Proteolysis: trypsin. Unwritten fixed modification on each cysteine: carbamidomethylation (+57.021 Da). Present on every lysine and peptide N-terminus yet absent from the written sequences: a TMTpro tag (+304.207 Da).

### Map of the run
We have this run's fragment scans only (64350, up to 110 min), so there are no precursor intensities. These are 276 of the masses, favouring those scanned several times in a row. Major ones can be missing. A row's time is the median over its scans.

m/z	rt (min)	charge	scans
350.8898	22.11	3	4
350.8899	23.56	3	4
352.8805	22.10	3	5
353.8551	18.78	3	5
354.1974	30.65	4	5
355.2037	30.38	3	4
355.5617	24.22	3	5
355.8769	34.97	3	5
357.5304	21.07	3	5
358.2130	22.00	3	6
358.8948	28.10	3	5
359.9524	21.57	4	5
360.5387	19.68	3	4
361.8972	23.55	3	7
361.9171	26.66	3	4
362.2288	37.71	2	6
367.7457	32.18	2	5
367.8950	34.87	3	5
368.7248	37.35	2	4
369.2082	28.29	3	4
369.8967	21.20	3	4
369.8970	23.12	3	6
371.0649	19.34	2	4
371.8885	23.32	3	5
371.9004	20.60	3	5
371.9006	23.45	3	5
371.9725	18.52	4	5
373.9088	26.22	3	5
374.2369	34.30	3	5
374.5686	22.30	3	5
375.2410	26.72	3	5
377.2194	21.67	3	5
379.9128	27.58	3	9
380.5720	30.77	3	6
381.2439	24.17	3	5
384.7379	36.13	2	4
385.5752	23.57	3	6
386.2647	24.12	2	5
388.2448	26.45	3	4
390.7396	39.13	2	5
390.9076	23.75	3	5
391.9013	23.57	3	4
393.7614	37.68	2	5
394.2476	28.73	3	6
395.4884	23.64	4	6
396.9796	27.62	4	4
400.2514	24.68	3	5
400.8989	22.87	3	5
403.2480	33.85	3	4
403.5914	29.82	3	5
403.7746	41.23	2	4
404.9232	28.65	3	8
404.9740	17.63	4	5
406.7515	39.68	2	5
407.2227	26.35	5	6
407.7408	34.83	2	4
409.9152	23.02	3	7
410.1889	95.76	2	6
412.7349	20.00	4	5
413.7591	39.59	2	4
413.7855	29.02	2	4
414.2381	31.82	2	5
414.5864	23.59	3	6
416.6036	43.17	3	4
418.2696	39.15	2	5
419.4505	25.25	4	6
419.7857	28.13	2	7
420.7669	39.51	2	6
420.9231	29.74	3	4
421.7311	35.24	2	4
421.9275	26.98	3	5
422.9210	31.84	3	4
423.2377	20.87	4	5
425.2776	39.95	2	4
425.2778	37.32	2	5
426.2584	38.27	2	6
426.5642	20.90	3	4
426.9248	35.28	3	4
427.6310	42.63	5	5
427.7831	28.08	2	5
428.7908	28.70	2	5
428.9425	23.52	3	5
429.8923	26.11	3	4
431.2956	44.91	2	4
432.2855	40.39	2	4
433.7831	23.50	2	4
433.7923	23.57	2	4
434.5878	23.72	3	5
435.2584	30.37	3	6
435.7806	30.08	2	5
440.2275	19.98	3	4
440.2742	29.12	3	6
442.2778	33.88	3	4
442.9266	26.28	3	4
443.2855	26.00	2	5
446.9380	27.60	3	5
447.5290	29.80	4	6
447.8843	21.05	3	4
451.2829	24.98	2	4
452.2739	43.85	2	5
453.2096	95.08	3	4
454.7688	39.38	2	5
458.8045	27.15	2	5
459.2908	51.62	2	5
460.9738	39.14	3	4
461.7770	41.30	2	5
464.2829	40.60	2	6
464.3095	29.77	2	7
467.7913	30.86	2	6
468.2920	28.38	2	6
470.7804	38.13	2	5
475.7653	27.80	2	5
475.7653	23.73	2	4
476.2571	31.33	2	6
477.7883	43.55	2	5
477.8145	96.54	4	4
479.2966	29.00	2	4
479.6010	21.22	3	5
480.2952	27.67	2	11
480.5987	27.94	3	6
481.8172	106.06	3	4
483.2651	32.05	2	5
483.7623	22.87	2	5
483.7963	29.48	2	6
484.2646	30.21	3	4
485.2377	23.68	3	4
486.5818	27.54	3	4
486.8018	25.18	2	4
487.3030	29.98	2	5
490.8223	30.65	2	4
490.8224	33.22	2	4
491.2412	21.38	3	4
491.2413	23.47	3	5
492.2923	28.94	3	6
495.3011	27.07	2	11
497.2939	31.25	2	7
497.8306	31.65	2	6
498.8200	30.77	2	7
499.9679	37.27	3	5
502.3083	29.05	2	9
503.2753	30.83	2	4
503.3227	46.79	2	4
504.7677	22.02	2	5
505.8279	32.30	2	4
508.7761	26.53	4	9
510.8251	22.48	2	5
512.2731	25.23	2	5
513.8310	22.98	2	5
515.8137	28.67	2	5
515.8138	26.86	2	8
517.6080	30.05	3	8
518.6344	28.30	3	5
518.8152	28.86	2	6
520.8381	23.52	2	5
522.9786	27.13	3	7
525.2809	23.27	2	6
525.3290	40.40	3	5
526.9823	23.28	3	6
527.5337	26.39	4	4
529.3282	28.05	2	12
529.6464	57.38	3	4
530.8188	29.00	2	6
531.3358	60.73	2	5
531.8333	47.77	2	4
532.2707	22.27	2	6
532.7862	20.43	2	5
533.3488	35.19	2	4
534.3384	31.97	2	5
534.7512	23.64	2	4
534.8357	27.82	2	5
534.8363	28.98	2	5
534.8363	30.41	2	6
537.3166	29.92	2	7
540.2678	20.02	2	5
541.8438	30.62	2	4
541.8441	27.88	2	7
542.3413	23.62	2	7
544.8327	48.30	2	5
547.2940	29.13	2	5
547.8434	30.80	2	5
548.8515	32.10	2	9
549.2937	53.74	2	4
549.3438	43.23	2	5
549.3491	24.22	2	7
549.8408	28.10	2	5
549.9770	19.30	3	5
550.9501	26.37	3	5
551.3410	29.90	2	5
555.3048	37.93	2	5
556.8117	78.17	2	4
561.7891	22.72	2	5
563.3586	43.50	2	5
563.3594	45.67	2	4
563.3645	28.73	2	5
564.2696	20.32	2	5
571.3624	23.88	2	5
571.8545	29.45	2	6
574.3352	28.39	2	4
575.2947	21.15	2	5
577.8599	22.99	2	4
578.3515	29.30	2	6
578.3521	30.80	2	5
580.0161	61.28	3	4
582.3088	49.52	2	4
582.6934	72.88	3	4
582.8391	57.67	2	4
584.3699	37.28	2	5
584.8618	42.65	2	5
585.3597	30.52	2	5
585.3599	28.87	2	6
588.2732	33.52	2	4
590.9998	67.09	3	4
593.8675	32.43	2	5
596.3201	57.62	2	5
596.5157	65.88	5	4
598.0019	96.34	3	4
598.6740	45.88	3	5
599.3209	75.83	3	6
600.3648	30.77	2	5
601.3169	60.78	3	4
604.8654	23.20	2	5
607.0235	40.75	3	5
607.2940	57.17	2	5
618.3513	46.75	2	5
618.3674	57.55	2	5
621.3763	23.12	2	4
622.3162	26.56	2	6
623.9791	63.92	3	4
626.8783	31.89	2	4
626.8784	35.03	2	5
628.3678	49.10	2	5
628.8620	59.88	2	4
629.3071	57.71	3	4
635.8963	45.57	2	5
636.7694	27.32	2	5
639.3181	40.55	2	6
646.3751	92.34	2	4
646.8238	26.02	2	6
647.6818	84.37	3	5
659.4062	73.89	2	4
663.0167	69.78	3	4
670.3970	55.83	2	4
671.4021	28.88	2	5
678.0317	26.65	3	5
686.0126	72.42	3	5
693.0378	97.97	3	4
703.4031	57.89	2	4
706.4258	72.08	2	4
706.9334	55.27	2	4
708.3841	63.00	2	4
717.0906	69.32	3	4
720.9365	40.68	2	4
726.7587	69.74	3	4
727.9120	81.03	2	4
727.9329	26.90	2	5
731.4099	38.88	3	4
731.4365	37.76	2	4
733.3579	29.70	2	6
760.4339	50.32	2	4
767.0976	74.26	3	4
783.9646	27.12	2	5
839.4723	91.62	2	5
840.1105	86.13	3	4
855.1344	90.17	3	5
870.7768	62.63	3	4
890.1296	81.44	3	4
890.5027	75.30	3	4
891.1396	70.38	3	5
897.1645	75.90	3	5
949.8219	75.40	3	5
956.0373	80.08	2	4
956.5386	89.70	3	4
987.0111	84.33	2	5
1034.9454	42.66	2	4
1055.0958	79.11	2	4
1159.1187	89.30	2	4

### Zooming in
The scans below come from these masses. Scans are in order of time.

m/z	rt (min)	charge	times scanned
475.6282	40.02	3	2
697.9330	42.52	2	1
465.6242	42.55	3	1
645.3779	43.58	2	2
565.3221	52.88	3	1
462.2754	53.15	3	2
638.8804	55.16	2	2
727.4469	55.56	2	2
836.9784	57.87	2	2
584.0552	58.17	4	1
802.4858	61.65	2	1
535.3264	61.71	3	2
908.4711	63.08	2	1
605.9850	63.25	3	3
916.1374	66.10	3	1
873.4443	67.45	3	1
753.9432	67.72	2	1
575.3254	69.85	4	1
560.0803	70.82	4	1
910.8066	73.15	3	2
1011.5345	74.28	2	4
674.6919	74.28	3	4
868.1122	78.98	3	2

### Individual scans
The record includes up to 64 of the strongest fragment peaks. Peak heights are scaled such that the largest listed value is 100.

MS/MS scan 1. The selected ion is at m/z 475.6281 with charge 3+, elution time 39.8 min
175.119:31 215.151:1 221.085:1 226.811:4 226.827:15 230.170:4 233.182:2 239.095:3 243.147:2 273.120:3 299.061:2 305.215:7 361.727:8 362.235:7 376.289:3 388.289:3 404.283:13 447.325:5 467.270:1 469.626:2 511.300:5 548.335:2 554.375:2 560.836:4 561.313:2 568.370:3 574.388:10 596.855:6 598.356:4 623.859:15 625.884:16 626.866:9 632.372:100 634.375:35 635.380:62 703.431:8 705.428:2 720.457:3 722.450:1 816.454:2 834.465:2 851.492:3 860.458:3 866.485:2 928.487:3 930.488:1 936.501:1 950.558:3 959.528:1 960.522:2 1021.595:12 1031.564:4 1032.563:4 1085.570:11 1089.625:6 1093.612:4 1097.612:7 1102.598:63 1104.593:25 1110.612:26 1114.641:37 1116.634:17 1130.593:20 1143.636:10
Fragment ions:
175.12	y1
625.88	b6++
404.28	b1
1021.60	y6
574.39	b3
361.73	y3++
703.43	b4
305.22	tag ion
447.33	a2
511.30	y6++
376.29	a1
950.56	y5
273.12	y2-NH3
568.37	b5++
851.49	y4
469.63	precursor-H2O+++
834.47	y4-NH3
705.43	y3-NH3
722.45	y3
467.27	y5-NH3++
Call: VAVEKDR, probability 99%

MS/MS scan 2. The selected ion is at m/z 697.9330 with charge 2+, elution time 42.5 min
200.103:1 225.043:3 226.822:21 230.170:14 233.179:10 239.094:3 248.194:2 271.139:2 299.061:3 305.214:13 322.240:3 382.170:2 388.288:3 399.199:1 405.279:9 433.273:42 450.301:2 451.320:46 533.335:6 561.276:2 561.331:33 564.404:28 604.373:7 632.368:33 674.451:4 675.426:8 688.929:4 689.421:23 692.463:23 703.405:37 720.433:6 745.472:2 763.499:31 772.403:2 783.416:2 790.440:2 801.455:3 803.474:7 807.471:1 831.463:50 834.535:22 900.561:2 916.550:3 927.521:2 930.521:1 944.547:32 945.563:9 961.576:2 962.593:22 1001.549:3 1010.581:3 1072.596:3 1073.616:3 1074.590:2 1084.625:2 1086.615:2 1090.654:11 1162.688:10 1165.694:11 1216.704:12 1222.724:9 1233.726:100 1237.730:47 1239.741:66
Fragment ions:
831.46	b5
451.32	y1
433.27	b1
703.41	b4
561.33	b2
632.37	b3
944.55	b6
763.50	y4
564.40	y2
692.46	y3
689.42	precursor-NH3++
962.59	y6
834.54	y5
305.21	tag ion
945.56	y6-NH3
405.28	a1
604.37	a3
803.47	a5
533.34	a2
688.93	precursor-H2O++
674.45	y3-H2O
916.55	a6
927.52	b6-NH3
271.14	int(QAA)
399.20	int(QAAQ)
200.10	int(QA)
Call: QQAAQLK, probability 99%

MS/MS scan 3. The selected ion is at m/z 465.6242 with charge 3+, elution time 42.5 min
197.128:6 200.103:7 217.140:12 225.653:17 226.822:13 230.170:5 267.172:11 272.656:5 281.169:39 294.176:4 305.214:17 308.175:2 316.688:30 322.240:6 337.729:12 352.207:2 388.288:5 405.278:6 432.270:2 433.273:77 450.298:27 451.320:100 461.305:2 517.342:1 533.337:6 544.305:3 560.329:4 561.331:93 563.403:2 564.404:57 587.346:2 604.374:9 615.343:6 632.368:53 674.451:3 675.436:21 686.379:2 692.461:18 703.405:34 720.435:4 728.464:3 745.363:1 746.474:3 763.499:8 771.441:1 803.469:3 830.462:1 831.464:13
The same neutral mass as scan 2, in a different charge state and at about the same time. The peaks in common include that scan's b2, b3, b4, b5, y1, y2, y3 and y4.
Fragment ions:
451.32	y1
561.33	b2
433.27	b1
564.40	y2
632.37	b3
703.41	b4
675.44	y3-NH3
692.46	y3
305.21	tag ion
831.46	b5
604.37	a3
763.50	y4
200.10	int(QA)
533.34	a2
405.28	a1
615.34	b3-NH3
746.47	y4-NH3
544.31	b2-NH3
674.45	y3-H2O
803.47	a5
686.38	b4-NH3
Call: QQAAQLK, probability 99%

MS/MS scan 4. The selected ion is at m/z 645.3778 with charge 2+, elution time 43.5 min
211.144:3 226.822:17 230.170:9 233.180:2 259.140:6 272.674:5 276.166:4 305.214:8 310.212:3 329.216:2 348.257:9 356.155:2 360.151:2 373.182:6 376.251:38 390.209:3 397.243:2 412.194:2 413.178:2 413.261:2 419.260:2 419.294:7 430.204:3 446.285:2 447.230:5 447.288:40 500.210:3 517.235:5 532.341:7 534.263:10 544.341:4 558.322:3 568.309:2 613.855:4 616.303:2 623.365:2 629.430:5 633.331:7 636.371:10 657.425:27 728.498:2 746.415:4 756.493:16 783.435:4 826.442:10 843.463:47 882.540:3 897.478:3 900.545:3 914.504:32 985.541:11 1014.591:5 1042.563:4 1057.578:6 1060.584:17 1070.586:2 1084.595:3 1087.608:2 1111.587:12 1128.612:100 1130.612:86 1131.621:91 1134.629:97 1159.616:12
Fragment ions:
843.46	y8
447.29	b2
376.25	b1
914.50	y9
657.43	b4
756.49	b5
826.44	y8-NH3
636.37	precursor-H2O++
534.26	y5
348.26	a1
305.21	tag ion
419.29	a2
633.33	y6
373.18	y3-NH3
259.14	y2-NH3
629.43	a4
1014.59	b8
447.23	y4
517.24	y5-NH3
276.17	y2
746.42	y7
544.34	b3
900.55	b7
430.20	y4-NH3
882.54	b7-H2O
390.21	y3
897.48	y9-NH3
310.21	int(PLV)
728.50	a5
360.15	int(SGNT)
568.31	int(PLVSGN)
397.24	int(PLVS)
616.30	y6-NH3
Call: AAPLVSGNTR, probability 99%

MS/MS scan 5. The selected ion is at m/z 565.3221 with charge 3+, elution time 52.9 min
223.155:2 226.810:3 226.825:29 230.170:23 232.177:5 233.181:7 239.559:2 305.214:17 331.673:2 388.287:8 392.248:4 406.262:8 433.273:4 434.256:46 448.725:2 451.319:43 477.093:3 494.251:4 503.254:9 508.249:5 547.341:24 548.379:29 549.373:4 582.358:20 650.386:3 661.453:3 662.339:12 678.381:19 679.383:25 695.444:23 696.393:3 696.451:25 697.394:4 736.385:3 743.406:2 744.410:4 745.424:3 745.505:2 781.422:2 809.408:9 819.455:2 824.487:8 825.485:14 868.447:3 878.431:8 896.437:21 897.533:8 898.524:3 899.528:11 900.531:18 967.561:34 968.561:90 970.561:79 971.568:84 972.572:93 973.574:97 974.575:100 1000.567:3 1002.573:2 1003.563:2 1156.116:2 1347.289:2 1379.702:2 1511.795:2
Fragment ions:
451.32	y1
548.38	y2
896.44	b5
305.21	tag ion
662.34	b3
809.41	b4
878.43	b5-H2O
508.25	b6-H2O++
433.27	b1
868.45	a5
661.45	y3
Call: QNDFSHLPK, probability 90%

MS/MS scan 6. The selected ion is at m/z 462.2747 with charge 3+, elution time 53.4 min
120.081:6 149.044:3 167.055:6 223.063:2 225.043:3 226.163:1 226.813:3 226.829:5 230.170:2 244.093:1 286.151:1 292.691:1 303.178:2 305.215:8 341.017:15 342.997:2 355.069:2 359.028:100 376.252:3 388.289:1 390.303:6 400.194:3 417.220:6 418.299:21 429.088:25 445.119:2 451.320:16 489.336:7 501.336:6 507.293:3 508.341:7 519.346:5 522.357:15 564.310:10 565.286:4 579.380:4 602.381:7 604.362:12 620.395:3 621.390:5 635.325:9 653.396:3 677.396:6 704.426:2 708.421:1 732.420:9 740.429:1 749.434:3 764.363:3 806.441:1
Fragment ions:
451.32	y1
564.31	b3
305.22	tag ion
508.34	y2
677.40	b4
579.38	y3
507.29	b2
376.25	b1
806.44	b5
226.16	y1++
708.42	y4
Call: AMGIEAGK, probability 90% or IADQMAK, probability 5%
More than one peptide fits the precursor and some of the fragments.
Probably mixed in: ITTEAFNQR, charge 3, m/z 461.92; its peaks: y2 303.18, y3 417.22, b2 519.35, b3 620.40, y5 635.33, b4 749.43

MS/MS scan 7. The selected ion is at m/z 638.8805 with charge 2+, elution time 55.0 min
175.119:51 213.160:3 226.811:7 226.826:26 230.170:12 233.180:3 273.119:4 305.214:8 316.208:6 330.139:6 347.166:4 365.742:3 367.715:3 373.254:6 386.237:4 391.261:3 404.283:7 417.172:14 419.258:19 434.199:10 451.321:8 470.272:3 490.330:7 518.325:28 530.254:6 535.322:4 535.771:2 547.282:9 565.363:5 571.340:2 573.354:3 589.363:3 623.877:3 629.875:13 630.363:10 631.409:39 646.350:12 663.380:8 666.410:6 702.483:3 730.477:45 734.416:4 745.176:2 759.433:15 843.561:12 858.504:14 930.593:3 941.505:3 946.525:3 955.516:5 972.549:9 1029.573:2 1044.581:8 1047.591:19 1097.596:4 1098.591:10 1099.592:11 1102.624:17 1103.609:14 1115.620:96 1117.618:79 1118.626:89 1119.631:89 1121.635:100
Fragment ions:
175.12	y1
730.48	b4
631.41	b3
518.33	b2
419.26	b1
759.43	y7
858.50	y8
417.17	y4-NH3
629.88	precursor-H2O++
646.35	y6
843.56	b5
434.20	y4
630.36	precursor-NH3++
547.28	y5
305.21	tag ion
490.33	a2
330.14	y3-NH3
530.25	y5-NH3
273.12	y2-NH3
347.17	y3
930.59	b6
391.26	a1
702.48	a4
Call: NVIVISGDR, probability 99%

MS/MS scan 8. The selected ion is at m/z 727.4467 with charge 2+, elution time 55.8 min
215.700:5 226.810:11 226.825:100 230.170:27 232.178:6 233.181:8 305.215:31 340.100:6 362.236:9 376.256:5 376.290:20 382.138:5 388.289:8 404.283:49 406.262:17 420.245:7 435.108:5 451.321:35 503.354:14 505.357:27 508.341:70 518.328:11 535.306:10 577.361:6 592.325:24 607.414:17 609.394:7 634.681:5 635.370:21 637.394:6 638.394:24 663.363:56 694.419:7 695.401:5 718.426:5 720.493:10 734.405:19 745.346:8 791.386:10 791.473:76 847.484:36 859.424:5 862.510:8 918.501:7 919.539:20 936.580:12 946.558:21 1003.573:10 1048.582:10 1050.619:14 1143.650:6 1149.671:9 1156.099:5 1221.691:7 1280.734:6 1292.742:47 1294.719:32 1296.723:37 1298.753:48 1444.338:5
Fragment ions:
508.34	y2
404.28	b1
847.48	b5
451.32	y1
305.22	tag ion
946.56	b6
376.29	a1
919.54	y6-NH3
734.41	b4
607.41	y3
1050.62	y7
936.58	y6
518.33	b2
720.49	y4
1003.57	b7
577.36	a3
Call: VNSELVGK, probability 99%
Probably mixed in: TEGAPWGK, charge 2, m/z 727.42; its peaks: b2 535.31, b3 592.33, b4 663.36, y3 694.42, y4 791.47, y5 862.51, y7 1048.58

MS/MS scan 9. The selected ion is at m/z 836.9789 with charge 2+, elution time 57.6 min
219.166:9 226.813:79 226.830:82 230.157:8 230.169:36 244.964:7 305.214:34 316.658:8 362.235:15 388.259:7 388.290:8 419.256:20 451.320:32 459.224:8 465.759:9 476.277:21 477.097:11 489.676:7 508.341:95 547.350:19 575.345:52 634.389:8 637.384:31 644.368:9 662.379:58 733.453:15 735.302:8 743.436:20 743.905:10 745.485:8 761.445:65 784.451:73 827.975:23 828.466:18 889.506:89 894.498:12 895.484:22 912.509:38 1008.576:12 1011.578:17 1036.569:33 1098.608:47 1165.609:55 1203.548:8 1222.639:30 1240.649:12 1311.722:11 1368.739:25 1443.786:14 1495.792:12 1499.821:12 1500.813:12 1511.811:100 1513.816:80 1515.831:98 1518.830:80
Fragment ions:
508.34	y2
889.51	b7
784.45	y4
761.45	b6
662.38	b5
1165.61	b9
575.35	b4
1098.61	y7
912.51	y5
305.21	tag ion
1036.57	b8
451.32	y1
637.38	y3
1222.64	b10
827.98	precursor-H2O++
895.48	y5-NH3
476.28	b3
743.44	b6-H2O
419.26	b2
547.35	a4
828.47	precursor-NH3++
1011.58	y6
362.24	b1
733.45	a6
894.50	y5-H2O
1008.58	a8
1311.72	y10
644.37	b5-H2O
Call: GGGVSVQFEGK, probability 99%

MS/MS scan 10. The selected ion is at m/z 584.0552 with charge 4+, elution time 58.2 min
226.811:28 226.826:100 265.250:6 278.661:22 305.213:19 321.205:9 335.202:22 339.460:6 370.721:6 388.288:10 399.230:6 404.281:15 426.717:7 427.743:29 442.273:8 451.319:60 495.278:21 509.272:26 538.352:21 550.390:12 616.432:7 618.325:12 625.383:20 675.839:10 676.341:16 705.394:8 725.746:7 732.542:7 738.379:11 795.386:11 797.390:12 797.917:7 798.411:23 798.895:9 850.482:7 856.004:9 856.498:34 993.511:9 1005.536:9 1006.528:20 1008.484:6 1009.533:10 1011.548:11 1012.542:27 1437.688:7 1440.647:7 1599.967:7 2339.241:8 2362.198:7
Fragment ions:
451.32	y1
427.74	b6++
509.27	b7++
335.20	b3++
278.66	b2++
538.35	y2
625.38	y3
305.21	tag ion
676.34	b10++ isotope
618.33	b9++
797.39	y13++
675.84	b10++
442.27	b1
370.72	b4++
399.23	b5++
Call: HNIAGGYFADATDASSK, probability 99%

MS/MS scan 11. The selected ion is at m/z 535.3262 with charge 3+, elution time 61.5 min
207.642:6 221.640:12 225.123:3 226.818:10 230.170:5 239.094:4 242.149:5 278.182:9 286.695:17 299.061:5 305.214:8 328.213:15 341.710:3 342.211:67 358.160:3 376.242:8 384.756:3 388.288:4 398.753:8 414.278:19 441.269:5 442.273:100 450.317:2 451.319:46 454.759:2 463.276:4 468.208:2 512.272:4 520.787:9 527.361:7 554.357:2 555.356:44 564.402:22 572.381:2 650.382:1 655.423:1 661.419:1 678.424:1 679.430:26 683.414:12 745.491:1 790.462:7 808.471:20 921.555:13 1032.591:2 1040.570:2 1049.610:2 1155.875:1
Fragment ions:
442.27	b1
342.21	b3++
451.32	y1
555.36	b2
679.43	y3
564.40	y2
808.47	y4
414.28	a1
921.56	y5
221.64	b1++
683.41	b3
520.79	b6++
278.18	b2++
305.21	tag ion
398.75	b4++
527.36	a2
790.46	y4-H2O
242.15	int(IQ)
512.27	b6-NH3++
463.28	b5++
358.16	int(LED)
1032.59	y6-NH3
1040.57	b6
1049.61	y6
454.76	b5-NH3++
661.42	y3-H2O
655.42	a3
Call: HIQLEDLK, probability 99%

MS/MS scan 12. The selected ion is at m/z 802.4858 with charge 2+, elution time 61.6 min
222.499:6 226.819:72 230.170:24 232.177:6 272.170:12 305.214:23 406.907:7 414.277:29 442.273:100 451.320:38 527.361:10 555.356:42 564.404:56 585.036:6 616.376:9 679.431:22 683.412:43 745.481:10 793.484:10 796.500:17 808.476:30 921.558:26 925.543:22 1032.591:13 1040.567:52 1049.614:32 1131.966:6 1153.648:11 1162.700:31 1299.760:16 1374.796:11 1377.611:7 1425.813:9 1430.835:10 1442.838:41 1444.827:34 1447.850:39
Same neutral mass as scan 11, in a different charge state and at about the same time. Recurring here: scan 11's b3, b6, y1, y2, y3, y4, y5 and y6.
Fragment ions:
442.27	b1
564.40	y2
1040.57	b6
683.41	b3
555.36	b2
451.32	y1
1049.61	y6
1162.70	y7
808.48	y4
414.28	a1
921.56	y5
305.21	tag ion
925.54	b5
679.43	y3
796.50	b4
1032.59	y6-NH3
1153.65	b7
527.36	a2
793.48	precursor-H2O++
Call: HIQLEDLK, probability 99%

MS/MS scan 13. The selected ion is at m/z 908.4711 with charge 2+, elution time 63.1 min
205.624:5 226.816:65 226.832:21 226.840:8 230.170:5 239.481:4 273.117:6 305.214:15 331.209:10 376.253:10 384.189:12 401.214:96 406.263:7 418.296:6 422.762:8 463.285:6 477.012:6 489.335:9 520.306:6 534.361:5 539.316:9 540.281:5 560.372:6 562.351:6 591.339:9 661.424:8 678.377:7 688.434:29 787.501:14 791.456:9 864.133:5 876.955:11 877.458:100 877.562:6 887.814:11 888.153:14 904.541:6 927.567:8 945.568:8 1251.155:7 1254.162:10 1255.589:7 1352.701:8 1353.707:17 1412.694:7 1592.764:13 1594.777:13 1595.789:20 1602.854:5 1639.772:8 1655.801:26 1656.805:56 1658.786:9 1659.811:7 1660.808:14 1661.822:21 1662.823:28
Fragment ions:
305.21	tag ion
331.21	y3
661.42	b4
406.26	b1
562.35	b3
463.29	b2
540.28	y5-NH3
534.36	a3
Call: TGVVFCQYPEGVR, probability 90%

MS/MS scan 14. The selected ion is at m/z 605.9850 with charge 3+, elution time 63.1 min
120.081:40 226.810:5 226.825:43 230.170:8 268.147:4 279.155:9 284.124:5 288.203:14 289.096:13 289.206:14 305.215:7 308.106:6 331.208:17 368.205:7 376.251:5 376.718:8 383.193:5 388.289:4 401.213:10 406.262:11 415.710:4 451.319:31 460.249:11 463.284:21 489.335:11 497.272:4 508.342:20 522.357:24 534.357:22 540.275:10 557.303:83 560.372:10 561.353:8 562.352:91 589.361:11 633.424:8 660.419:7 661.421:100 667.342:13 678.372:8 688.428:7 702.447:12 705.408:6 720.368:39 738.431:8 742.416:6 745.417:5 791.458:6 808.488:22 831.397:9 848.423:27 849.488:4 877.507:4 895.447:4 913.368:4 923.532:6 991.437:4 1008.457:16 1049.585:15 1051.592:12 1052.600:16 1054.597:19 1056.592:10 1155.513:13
The same neutral mass as scan 13, at another charge and at about the same time. The peaks in common include scan 13's b1, b2, b3, b4 and y3.
Fragment ions:
661.42	b4
562.35	b3
557.30	y5
120.08	F immonium
720.37	y6
848.42	y7
808.49	b5
534.36	a3
463.28	b2
331.21	y3
1008.46	y8
289.10	int(CQ)
406.26	b1
460.25	y4
540.28	y5-NH3
831.40	y7-NH3
279.16	y5++
633.42	a4
305.22	tag ion
308.11	int(FC)
284.12	int(PEG)
383.19	int(PEGV)
415.71	y7-H2O++
991.44	y8-NH3
Call: TGVVFCQYPEGVR, probability 99%
Probably mixed in: SQASLLSM(ox)YDPER, charge 3, m/z 606.31; its peaks: y3 401.21, b4 678.37, b5 791.46, y7 913.37

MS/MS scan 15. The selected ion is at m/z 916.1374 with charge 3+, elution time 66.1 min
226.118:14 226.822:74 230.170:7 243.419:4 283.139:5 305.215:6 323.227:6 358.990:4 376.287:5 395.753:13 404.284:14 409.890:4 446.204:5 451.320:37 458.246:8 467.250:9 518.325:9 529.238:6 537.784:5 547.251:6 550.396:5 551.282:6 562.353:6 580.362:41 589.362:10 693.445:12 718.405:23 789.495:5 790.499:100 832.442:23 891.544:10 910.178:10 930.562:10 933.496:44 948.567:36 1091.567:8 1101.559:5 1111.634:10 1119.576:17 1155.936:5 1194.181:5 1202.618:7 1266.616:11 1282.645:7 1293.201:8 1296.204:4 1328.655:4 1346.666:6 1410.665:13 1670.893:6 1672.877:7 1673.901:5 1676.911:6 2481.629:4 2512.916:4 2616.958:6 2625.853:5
Fragment ions:
790.50	y4
933.50	b6
580.36	y2
451.32	y1
948.57	y6
832.44	b5
718.41	b4
1119.58	b7
226.12	int(PQ)
404.28	b1
395.75	y4++
1410.67	b10
693.45	y3
1266.62	b8
589.36	b3
891.54	y5
930.56	y6-H2O
1111.63	y7
518.33	b2
1202.62	b8-CH4SO
562.35	y2-H2O
547.25	int(PQYGT)
305.22	tag ion
1346.67	b10-CH4SO
1101.56	b7-H2O
446.20	int(GPQY)
376.29	a1
283.14	int(GPQ)
Call: VNAENTWM(ox)SGPQYGTPIEK, probability 99%

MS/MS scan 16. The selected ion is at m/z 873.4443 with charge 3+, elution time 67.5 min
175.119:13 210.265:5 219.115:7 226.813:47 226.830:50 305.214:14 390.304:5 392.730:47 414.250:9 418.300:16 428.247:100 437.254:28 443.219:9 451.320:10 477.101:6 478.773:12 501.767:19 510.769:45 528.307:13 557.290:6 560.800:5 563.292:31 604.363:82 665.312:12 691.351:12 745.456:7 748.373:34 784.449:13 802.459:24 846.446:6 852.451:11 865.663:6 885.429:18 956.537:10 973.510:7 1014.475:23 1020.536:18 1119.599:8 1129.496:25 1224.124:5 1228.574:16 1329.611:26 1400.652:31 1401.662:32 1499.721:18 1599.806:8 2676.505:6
Fragment ions:
604.36	b3
748.37	y6
1401.66	y12 isotope
1400.65	y12
563.29	y4
1329.61	y11
1129.50	y9
802.46	b5
1014.48	y8
1499.72	y13
1020.54	b7
885.43	y7
1228.57	y10
418.30	b1
305.21	tag ion
175.12	y1
784.45	b5-H2O
691.35	y5
665.31	y11++
956.54	b7-CH4SO
443.22	y7++
1119.60	b8
390.30	a1
Call: LADPTAM(ox)VVATVDEHGQPYQR, probability 99%

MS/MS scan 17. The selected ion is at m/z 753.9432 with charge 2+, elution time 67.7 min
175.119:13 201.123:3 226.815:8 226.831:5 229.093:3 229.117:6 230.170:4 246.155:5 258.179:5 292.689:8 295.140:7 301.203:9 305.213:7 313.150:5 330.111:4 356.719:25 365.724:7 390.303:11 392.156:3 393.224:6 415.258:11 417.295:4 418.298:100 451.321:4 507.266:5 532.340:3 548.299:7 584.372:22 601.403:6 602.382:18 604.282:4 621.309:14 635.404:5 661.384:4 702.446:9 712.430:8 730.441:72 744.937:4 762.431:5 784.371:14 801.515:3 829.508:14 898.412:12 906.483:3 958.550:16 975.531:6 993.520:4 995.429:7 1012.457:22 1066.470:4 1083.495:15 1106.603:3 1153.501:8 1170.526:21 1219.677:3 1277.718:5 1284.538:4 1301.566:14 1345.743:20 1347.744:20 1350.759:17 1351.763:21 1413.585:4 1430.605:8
Fragment ions:
730.44	y6
356.72	y6-H2O++
584.37	y5-NH3
175.12	y1
712.43	y6-H2O
365.72	y6++
305.21	tag ion
601.40	y5
975.53	y9
993.52	b8
744.94	precursor-H2O++
906.48	b7
1106.60	b9
532.34	b3
1219.68	b10
Call: GGISTGESILLR, probability 99%
Probably mixed in: LPSQVEMSANNYNNFAR, charge 3, m/z 753.71; its peaks: y2 246.16, y3 393.22, y4 507.27, b3 602.38, y5 621.31, y6 784.37, b5 829.51, y7 898.41, b6 958.55, y8 1012.46, y9 1083.50, y10 1170.53, y11 1301.57, y12 1430.61

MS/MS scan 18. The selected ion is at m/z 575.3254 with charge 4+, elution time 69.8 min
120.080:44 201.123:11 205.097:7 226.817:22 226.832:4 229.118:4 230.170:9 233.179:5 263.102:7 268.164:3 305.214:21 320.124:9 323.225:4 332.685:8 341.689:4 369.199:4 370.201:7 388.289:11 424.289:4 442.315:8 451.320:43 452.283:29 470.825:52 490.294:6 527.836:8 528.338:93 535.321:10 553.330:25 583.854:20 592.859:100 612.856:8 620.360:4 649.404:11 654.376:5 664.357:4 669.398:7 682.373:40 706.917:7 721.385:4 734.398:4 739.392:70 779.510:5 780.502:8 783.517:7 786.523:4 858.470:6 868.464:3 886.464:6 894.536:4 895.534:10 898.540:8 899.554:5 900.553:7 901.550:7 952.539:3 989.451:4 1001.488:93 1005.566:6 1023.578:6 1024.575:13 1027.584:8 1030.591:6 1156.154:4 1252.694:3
Fragment ions:
592.86	y5++
528.34	y4++
1001.49	b6
739.39	b4
470.83	y3++
120.08	F immonium
451.32	y1
682.37	b3
452.28	b1
553.33	b2
305.21	tag ion
583.85	y5-H2O++
649.40	y6++
201.12	int(DI-CO)
535.32	b2-H2O
320.12	int(GFD)
442.32	y2++
706.92	y7++
205.10	int(GF)
263.10	int(FD)
886.46	b5
858.47	a5
654.38	a3
734.40	int(EN(deam)GK)
721.39	b4-H2O
229.12	int(DI)
664.36	b3-H2O
424.29	a1
Call: FTEGFDIEN(deam)GKK, probability 99%

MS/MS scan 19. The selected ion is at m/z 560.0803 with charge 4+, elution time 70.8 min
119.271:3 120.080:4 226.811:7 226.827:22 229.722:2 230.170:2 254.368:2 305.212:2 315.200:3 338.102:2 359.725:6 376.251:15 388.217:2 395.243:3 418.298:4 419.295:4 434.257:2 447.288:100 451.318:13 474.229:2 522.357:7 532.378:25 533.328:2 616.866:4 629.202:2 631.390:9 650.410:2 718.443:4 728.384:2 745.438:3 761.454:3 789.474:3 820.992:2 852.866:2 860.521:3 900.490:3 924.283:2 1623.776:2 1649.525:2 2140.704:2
Fragment ions:
451.32	y1
522.36	y2
718.44	b4
418.30	b1
860.52	b6
789.47	b5
305.21	tag ion
650.41	y3
Call: ITQAAAIDN(deam)GTLIQAK, probability 90%

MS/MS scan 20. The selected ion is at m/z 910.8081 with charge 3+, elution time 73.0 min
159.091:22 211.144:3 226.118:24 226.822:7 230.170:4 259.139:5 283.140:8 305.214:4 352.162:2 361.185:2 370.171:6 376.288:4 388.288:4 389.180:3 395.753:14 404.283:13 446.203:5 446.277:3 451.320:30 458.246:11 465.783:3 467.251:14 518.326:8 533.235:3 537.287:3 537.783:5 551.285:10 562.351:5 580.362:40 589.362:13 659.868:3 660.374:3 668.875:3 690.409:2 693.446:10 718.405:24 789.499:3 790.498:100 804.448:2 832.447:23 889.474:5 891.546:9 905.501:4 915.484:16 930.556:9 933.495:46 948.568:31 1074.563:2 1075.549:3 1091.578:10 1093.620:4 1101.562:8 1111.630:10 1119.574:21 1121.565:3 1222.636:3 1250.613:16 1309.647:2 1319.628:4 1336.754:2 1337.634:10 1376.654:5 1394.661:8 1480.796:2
Compared with scan 15, this peptide measures about 15.99 Da lighter. The peaks in common include scan 15's y1, y2, y3, y4, y4++, y5, y6 and y7. Moved by the same mass: that scan's b8 to 1250.61, b10 to 1394.66.
Fragment ions:
790.50	y4
933.50	b6
580.36	y2
948.57	y6
451.32	y1
718.41	b4
226.12	int(PQ)
832.45	b5
159.09	W immonium
1119.57	b7
915.48	b6-H2O
1250.61	b8
395.75	y4++
404.28	b1
589.36	b3
1091.58	a7
693.45	y3
1111.63	y7
930.56	y6-H2O
891.55	y5
283.14	int(GPQ)
518.33	b2
1394.66	b10
1101.56	b7-H2O
370.17	int(SGPQ)
1376.65	b10-H2O
446.20	int(GPQY)
562.35	y2-H2O
1319.63	b9-H2O
305.21	tag ion
905.50	a6
1093.62	y7-H2O
376.29	a1
389.18	int(PQY)
668.88	y9++
660.37	y9-H2O++ isotope
211.14	int(PI)
659.87	y9-H2O++
465.78	y6-H2O++
446.28	y5++
804.45	a5
1336.75	y9
1480.80	y11
690.41	a4
Call: VNAENTWMSGPQYGTPIEK, probability 99%

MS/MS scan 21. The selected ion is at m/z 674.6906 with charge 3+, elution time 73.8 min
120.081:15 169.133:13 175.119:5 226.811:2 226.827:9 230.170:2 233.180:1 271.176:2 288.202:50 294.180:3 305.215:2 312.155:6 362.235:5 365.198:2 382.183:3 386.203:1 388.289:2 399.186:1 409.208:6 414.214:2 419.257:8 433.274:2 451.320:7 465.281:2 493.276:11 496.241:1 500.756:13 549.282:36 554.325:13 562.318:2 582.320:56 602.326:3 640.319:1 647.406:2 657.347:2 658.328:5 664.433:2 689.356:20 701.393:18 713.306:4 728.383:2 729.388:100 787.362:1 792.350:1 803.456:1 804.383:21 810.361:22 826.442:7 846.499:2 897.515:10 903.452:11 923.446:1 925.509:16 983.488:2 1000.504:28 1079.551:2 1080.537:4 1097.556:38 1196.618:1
Fragment ions:
729.39	b4
582.32	b3
288.20	y2
1097.56	y10
549.28	y10++
1000.50	y9
804.38	y7
689.36	y6
701.39	a4
925.51	b6
120.08	F immonium
554.33	a3
500.76	y9++
903.45	y8
897.52	a6
419.26	b2
826.44	b5
409.21	int(PPVD)
312.16	int(PVD)
175.12	y1
362.24	b1
1080.54	y10-NH3
602.33	y5
294.18	int(PVP)
305.22	tag ion
1079.55	y10-H2O
271.18	y2-NH3
496.24	int(PPVDS)
386.20	y3-NH3
787.36	y7-NH3
1196.62	y11
399.19	int(PVDS)
Call: GGYFPVPPVDSAQDIR, probability 99%

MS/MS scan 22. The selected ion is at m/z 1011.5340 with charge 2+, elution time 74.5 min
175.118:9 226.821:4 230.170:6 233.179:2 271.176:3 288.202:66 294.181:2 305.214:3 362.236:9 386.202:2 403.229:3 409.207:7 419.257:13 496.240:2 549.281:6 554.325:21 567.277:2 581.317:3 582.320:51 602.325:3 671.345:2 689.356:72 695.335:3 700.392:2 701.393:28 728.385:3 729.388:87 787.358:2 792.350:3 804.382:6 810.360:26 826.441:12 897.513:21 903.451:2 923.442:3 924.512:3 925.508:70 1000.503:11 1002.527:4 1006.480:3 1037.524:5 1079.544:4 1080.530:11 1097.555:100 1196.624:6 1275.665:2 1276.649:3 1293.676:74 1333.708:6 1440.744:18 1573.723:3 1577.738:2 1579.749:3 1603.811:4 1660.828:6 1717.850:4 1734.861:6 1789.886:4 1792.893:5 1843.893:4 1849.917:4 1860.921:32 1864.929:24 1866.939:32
The same neutral mass as scan 21, at another charge. Recurring here: scan 21's y5, y6, y7, y8, y9, y10, y10++ and y11.
Fragment ions:
1097.56	y10
729.39	b4
1293.68	y12
689.36	y6
925.51	b6
288.20	y2
582.32	b3
701.39	a4
897.51	a6
554.33	a3
1440.74	y13
419.26	b2
826.44	b5
1000.50	y9
1080.53	y10-NH3
362.24	b1
175.12	y1
409.21	int(PPVD)
549.28	y10++
1196.62	y11
1734.86	b14
1660.83	y15
804.38	y7
1333.71	b10
1079.54	y10-H2O
1002.53	precursor-H2O++
1603.81	y14
305.21	tag ion
602.33	y5
403.23	y3
271.18	y2-NH3
1276.65	y12-NH3
567.28	int(PPVDSA)
787.36	y7-NH3
1275.67	y12-H2O
671.35	y6-H2O
496.24	int(PPVDS)
294.18	int(PVP)
903.45	y8
386.20	y3-NH3
Call: GGYFPVPPVDSAQDIR, probability 99%

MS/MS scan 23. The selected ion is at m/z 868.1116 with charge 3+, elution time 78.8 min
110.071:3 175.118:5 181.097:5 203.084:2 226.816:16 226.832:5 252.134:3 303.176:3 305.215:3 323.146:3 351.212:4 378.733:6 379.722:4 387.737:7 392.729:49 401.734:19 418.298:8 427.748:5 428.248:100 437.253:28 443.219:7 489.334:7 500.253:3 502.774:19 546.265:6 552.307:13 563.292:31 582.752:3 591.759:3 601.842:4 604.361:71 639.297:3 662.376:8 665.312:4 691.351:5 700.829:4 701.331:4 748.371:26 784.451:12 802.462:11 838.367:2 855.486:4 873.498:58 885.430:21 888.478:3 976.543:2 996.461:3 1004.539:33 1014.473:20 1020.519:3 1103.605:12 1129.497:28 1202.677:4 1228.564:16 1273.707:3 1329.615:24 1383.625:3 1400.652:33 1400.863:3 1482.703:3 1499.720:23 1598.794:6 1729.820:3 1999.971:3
Compared with scan 16, the neutral mass is about 16.00 Da lighter. Shared peaks include scan 16's y7++, y8, y9, y10, y11, y11++, y12 and y13. Moved by the same mass: scan 16's b7 to 1004.54, b8 to 1103.61.
Fragment ions:
604.36	b3
873.50	b6
1400.65	y12
1004.54	b7
563.29	y4
1129.50	y9
748.37	y6
1329.62	y11
1499.72	y13
885.43	y7
1014.47	y8
1228.56	y10
784.45	b5-H2O
1103.61	b8
802.46	b5
418.30	b1
489.33	b2
443.22	y7++
1598.79	y14
546.27	y4-NH3
175.12	y1
691.35	y5
855.49	b6-H2O
1202.68	b9
701.33	y12++ isotope
700.83	y12++
665.31	y11++
1729.82	y15
1482.70	y13-NH3
996.46	y8-H2O
1020.52	b17++
1383.63	y12-NH3
305.22	tag ion
323.15	int(HGQ)
500.25	int(PTAMV)
110.07	H immonium
303.18	y2
1273.71	b10
976.54	a7
203.08	int(AM)
Call: LADPTAMVVATVDEHGQPYQR, probability 99%

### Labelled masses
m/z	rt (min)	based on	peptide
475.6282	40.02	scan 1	VAVEKDR
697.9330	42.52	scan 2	QQAAQLK
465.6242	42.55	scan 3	QQAAQLK
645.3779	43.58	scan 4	AAPLVSGNTR
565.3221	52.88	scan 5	QNDFSHLPK
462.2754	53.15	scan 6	AMGIEAGK
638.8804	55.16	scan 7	NVIVISGDR
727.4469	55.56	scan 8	VNSELVGK
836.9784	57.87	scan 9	GGGVSVQFEGK
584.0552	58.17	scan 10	HNIAGGYFADATDASSK
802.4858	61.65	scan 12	HIQLEDLK
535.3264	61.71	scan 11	HIQLEDLK
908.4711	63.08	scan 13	TGVVFCQYPEGVR
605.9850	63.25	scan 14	TGVVFCQYPEGVR
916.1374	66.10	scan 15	VNAENTWM(ox)SGPQYGTPIEK
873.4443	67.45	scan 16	LADPTAM(ox)VVATVDEHGQPYQR
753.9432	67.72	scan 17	GGISTGESILLR
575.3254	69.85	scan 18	FTEGFDIEN(deam)GKK
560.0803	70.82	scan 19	ITQAAAIDN(deam)GTLIQAK
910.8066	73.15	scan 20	VNAENTWMSGPQYGTPIEK
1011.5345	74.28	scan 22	GGYFPVPPVDSAQDIR
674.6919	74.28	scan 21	GGYFPVPPVDSAQDIR
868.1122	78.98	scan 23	LADPTAMVVATVDEHGQPYQR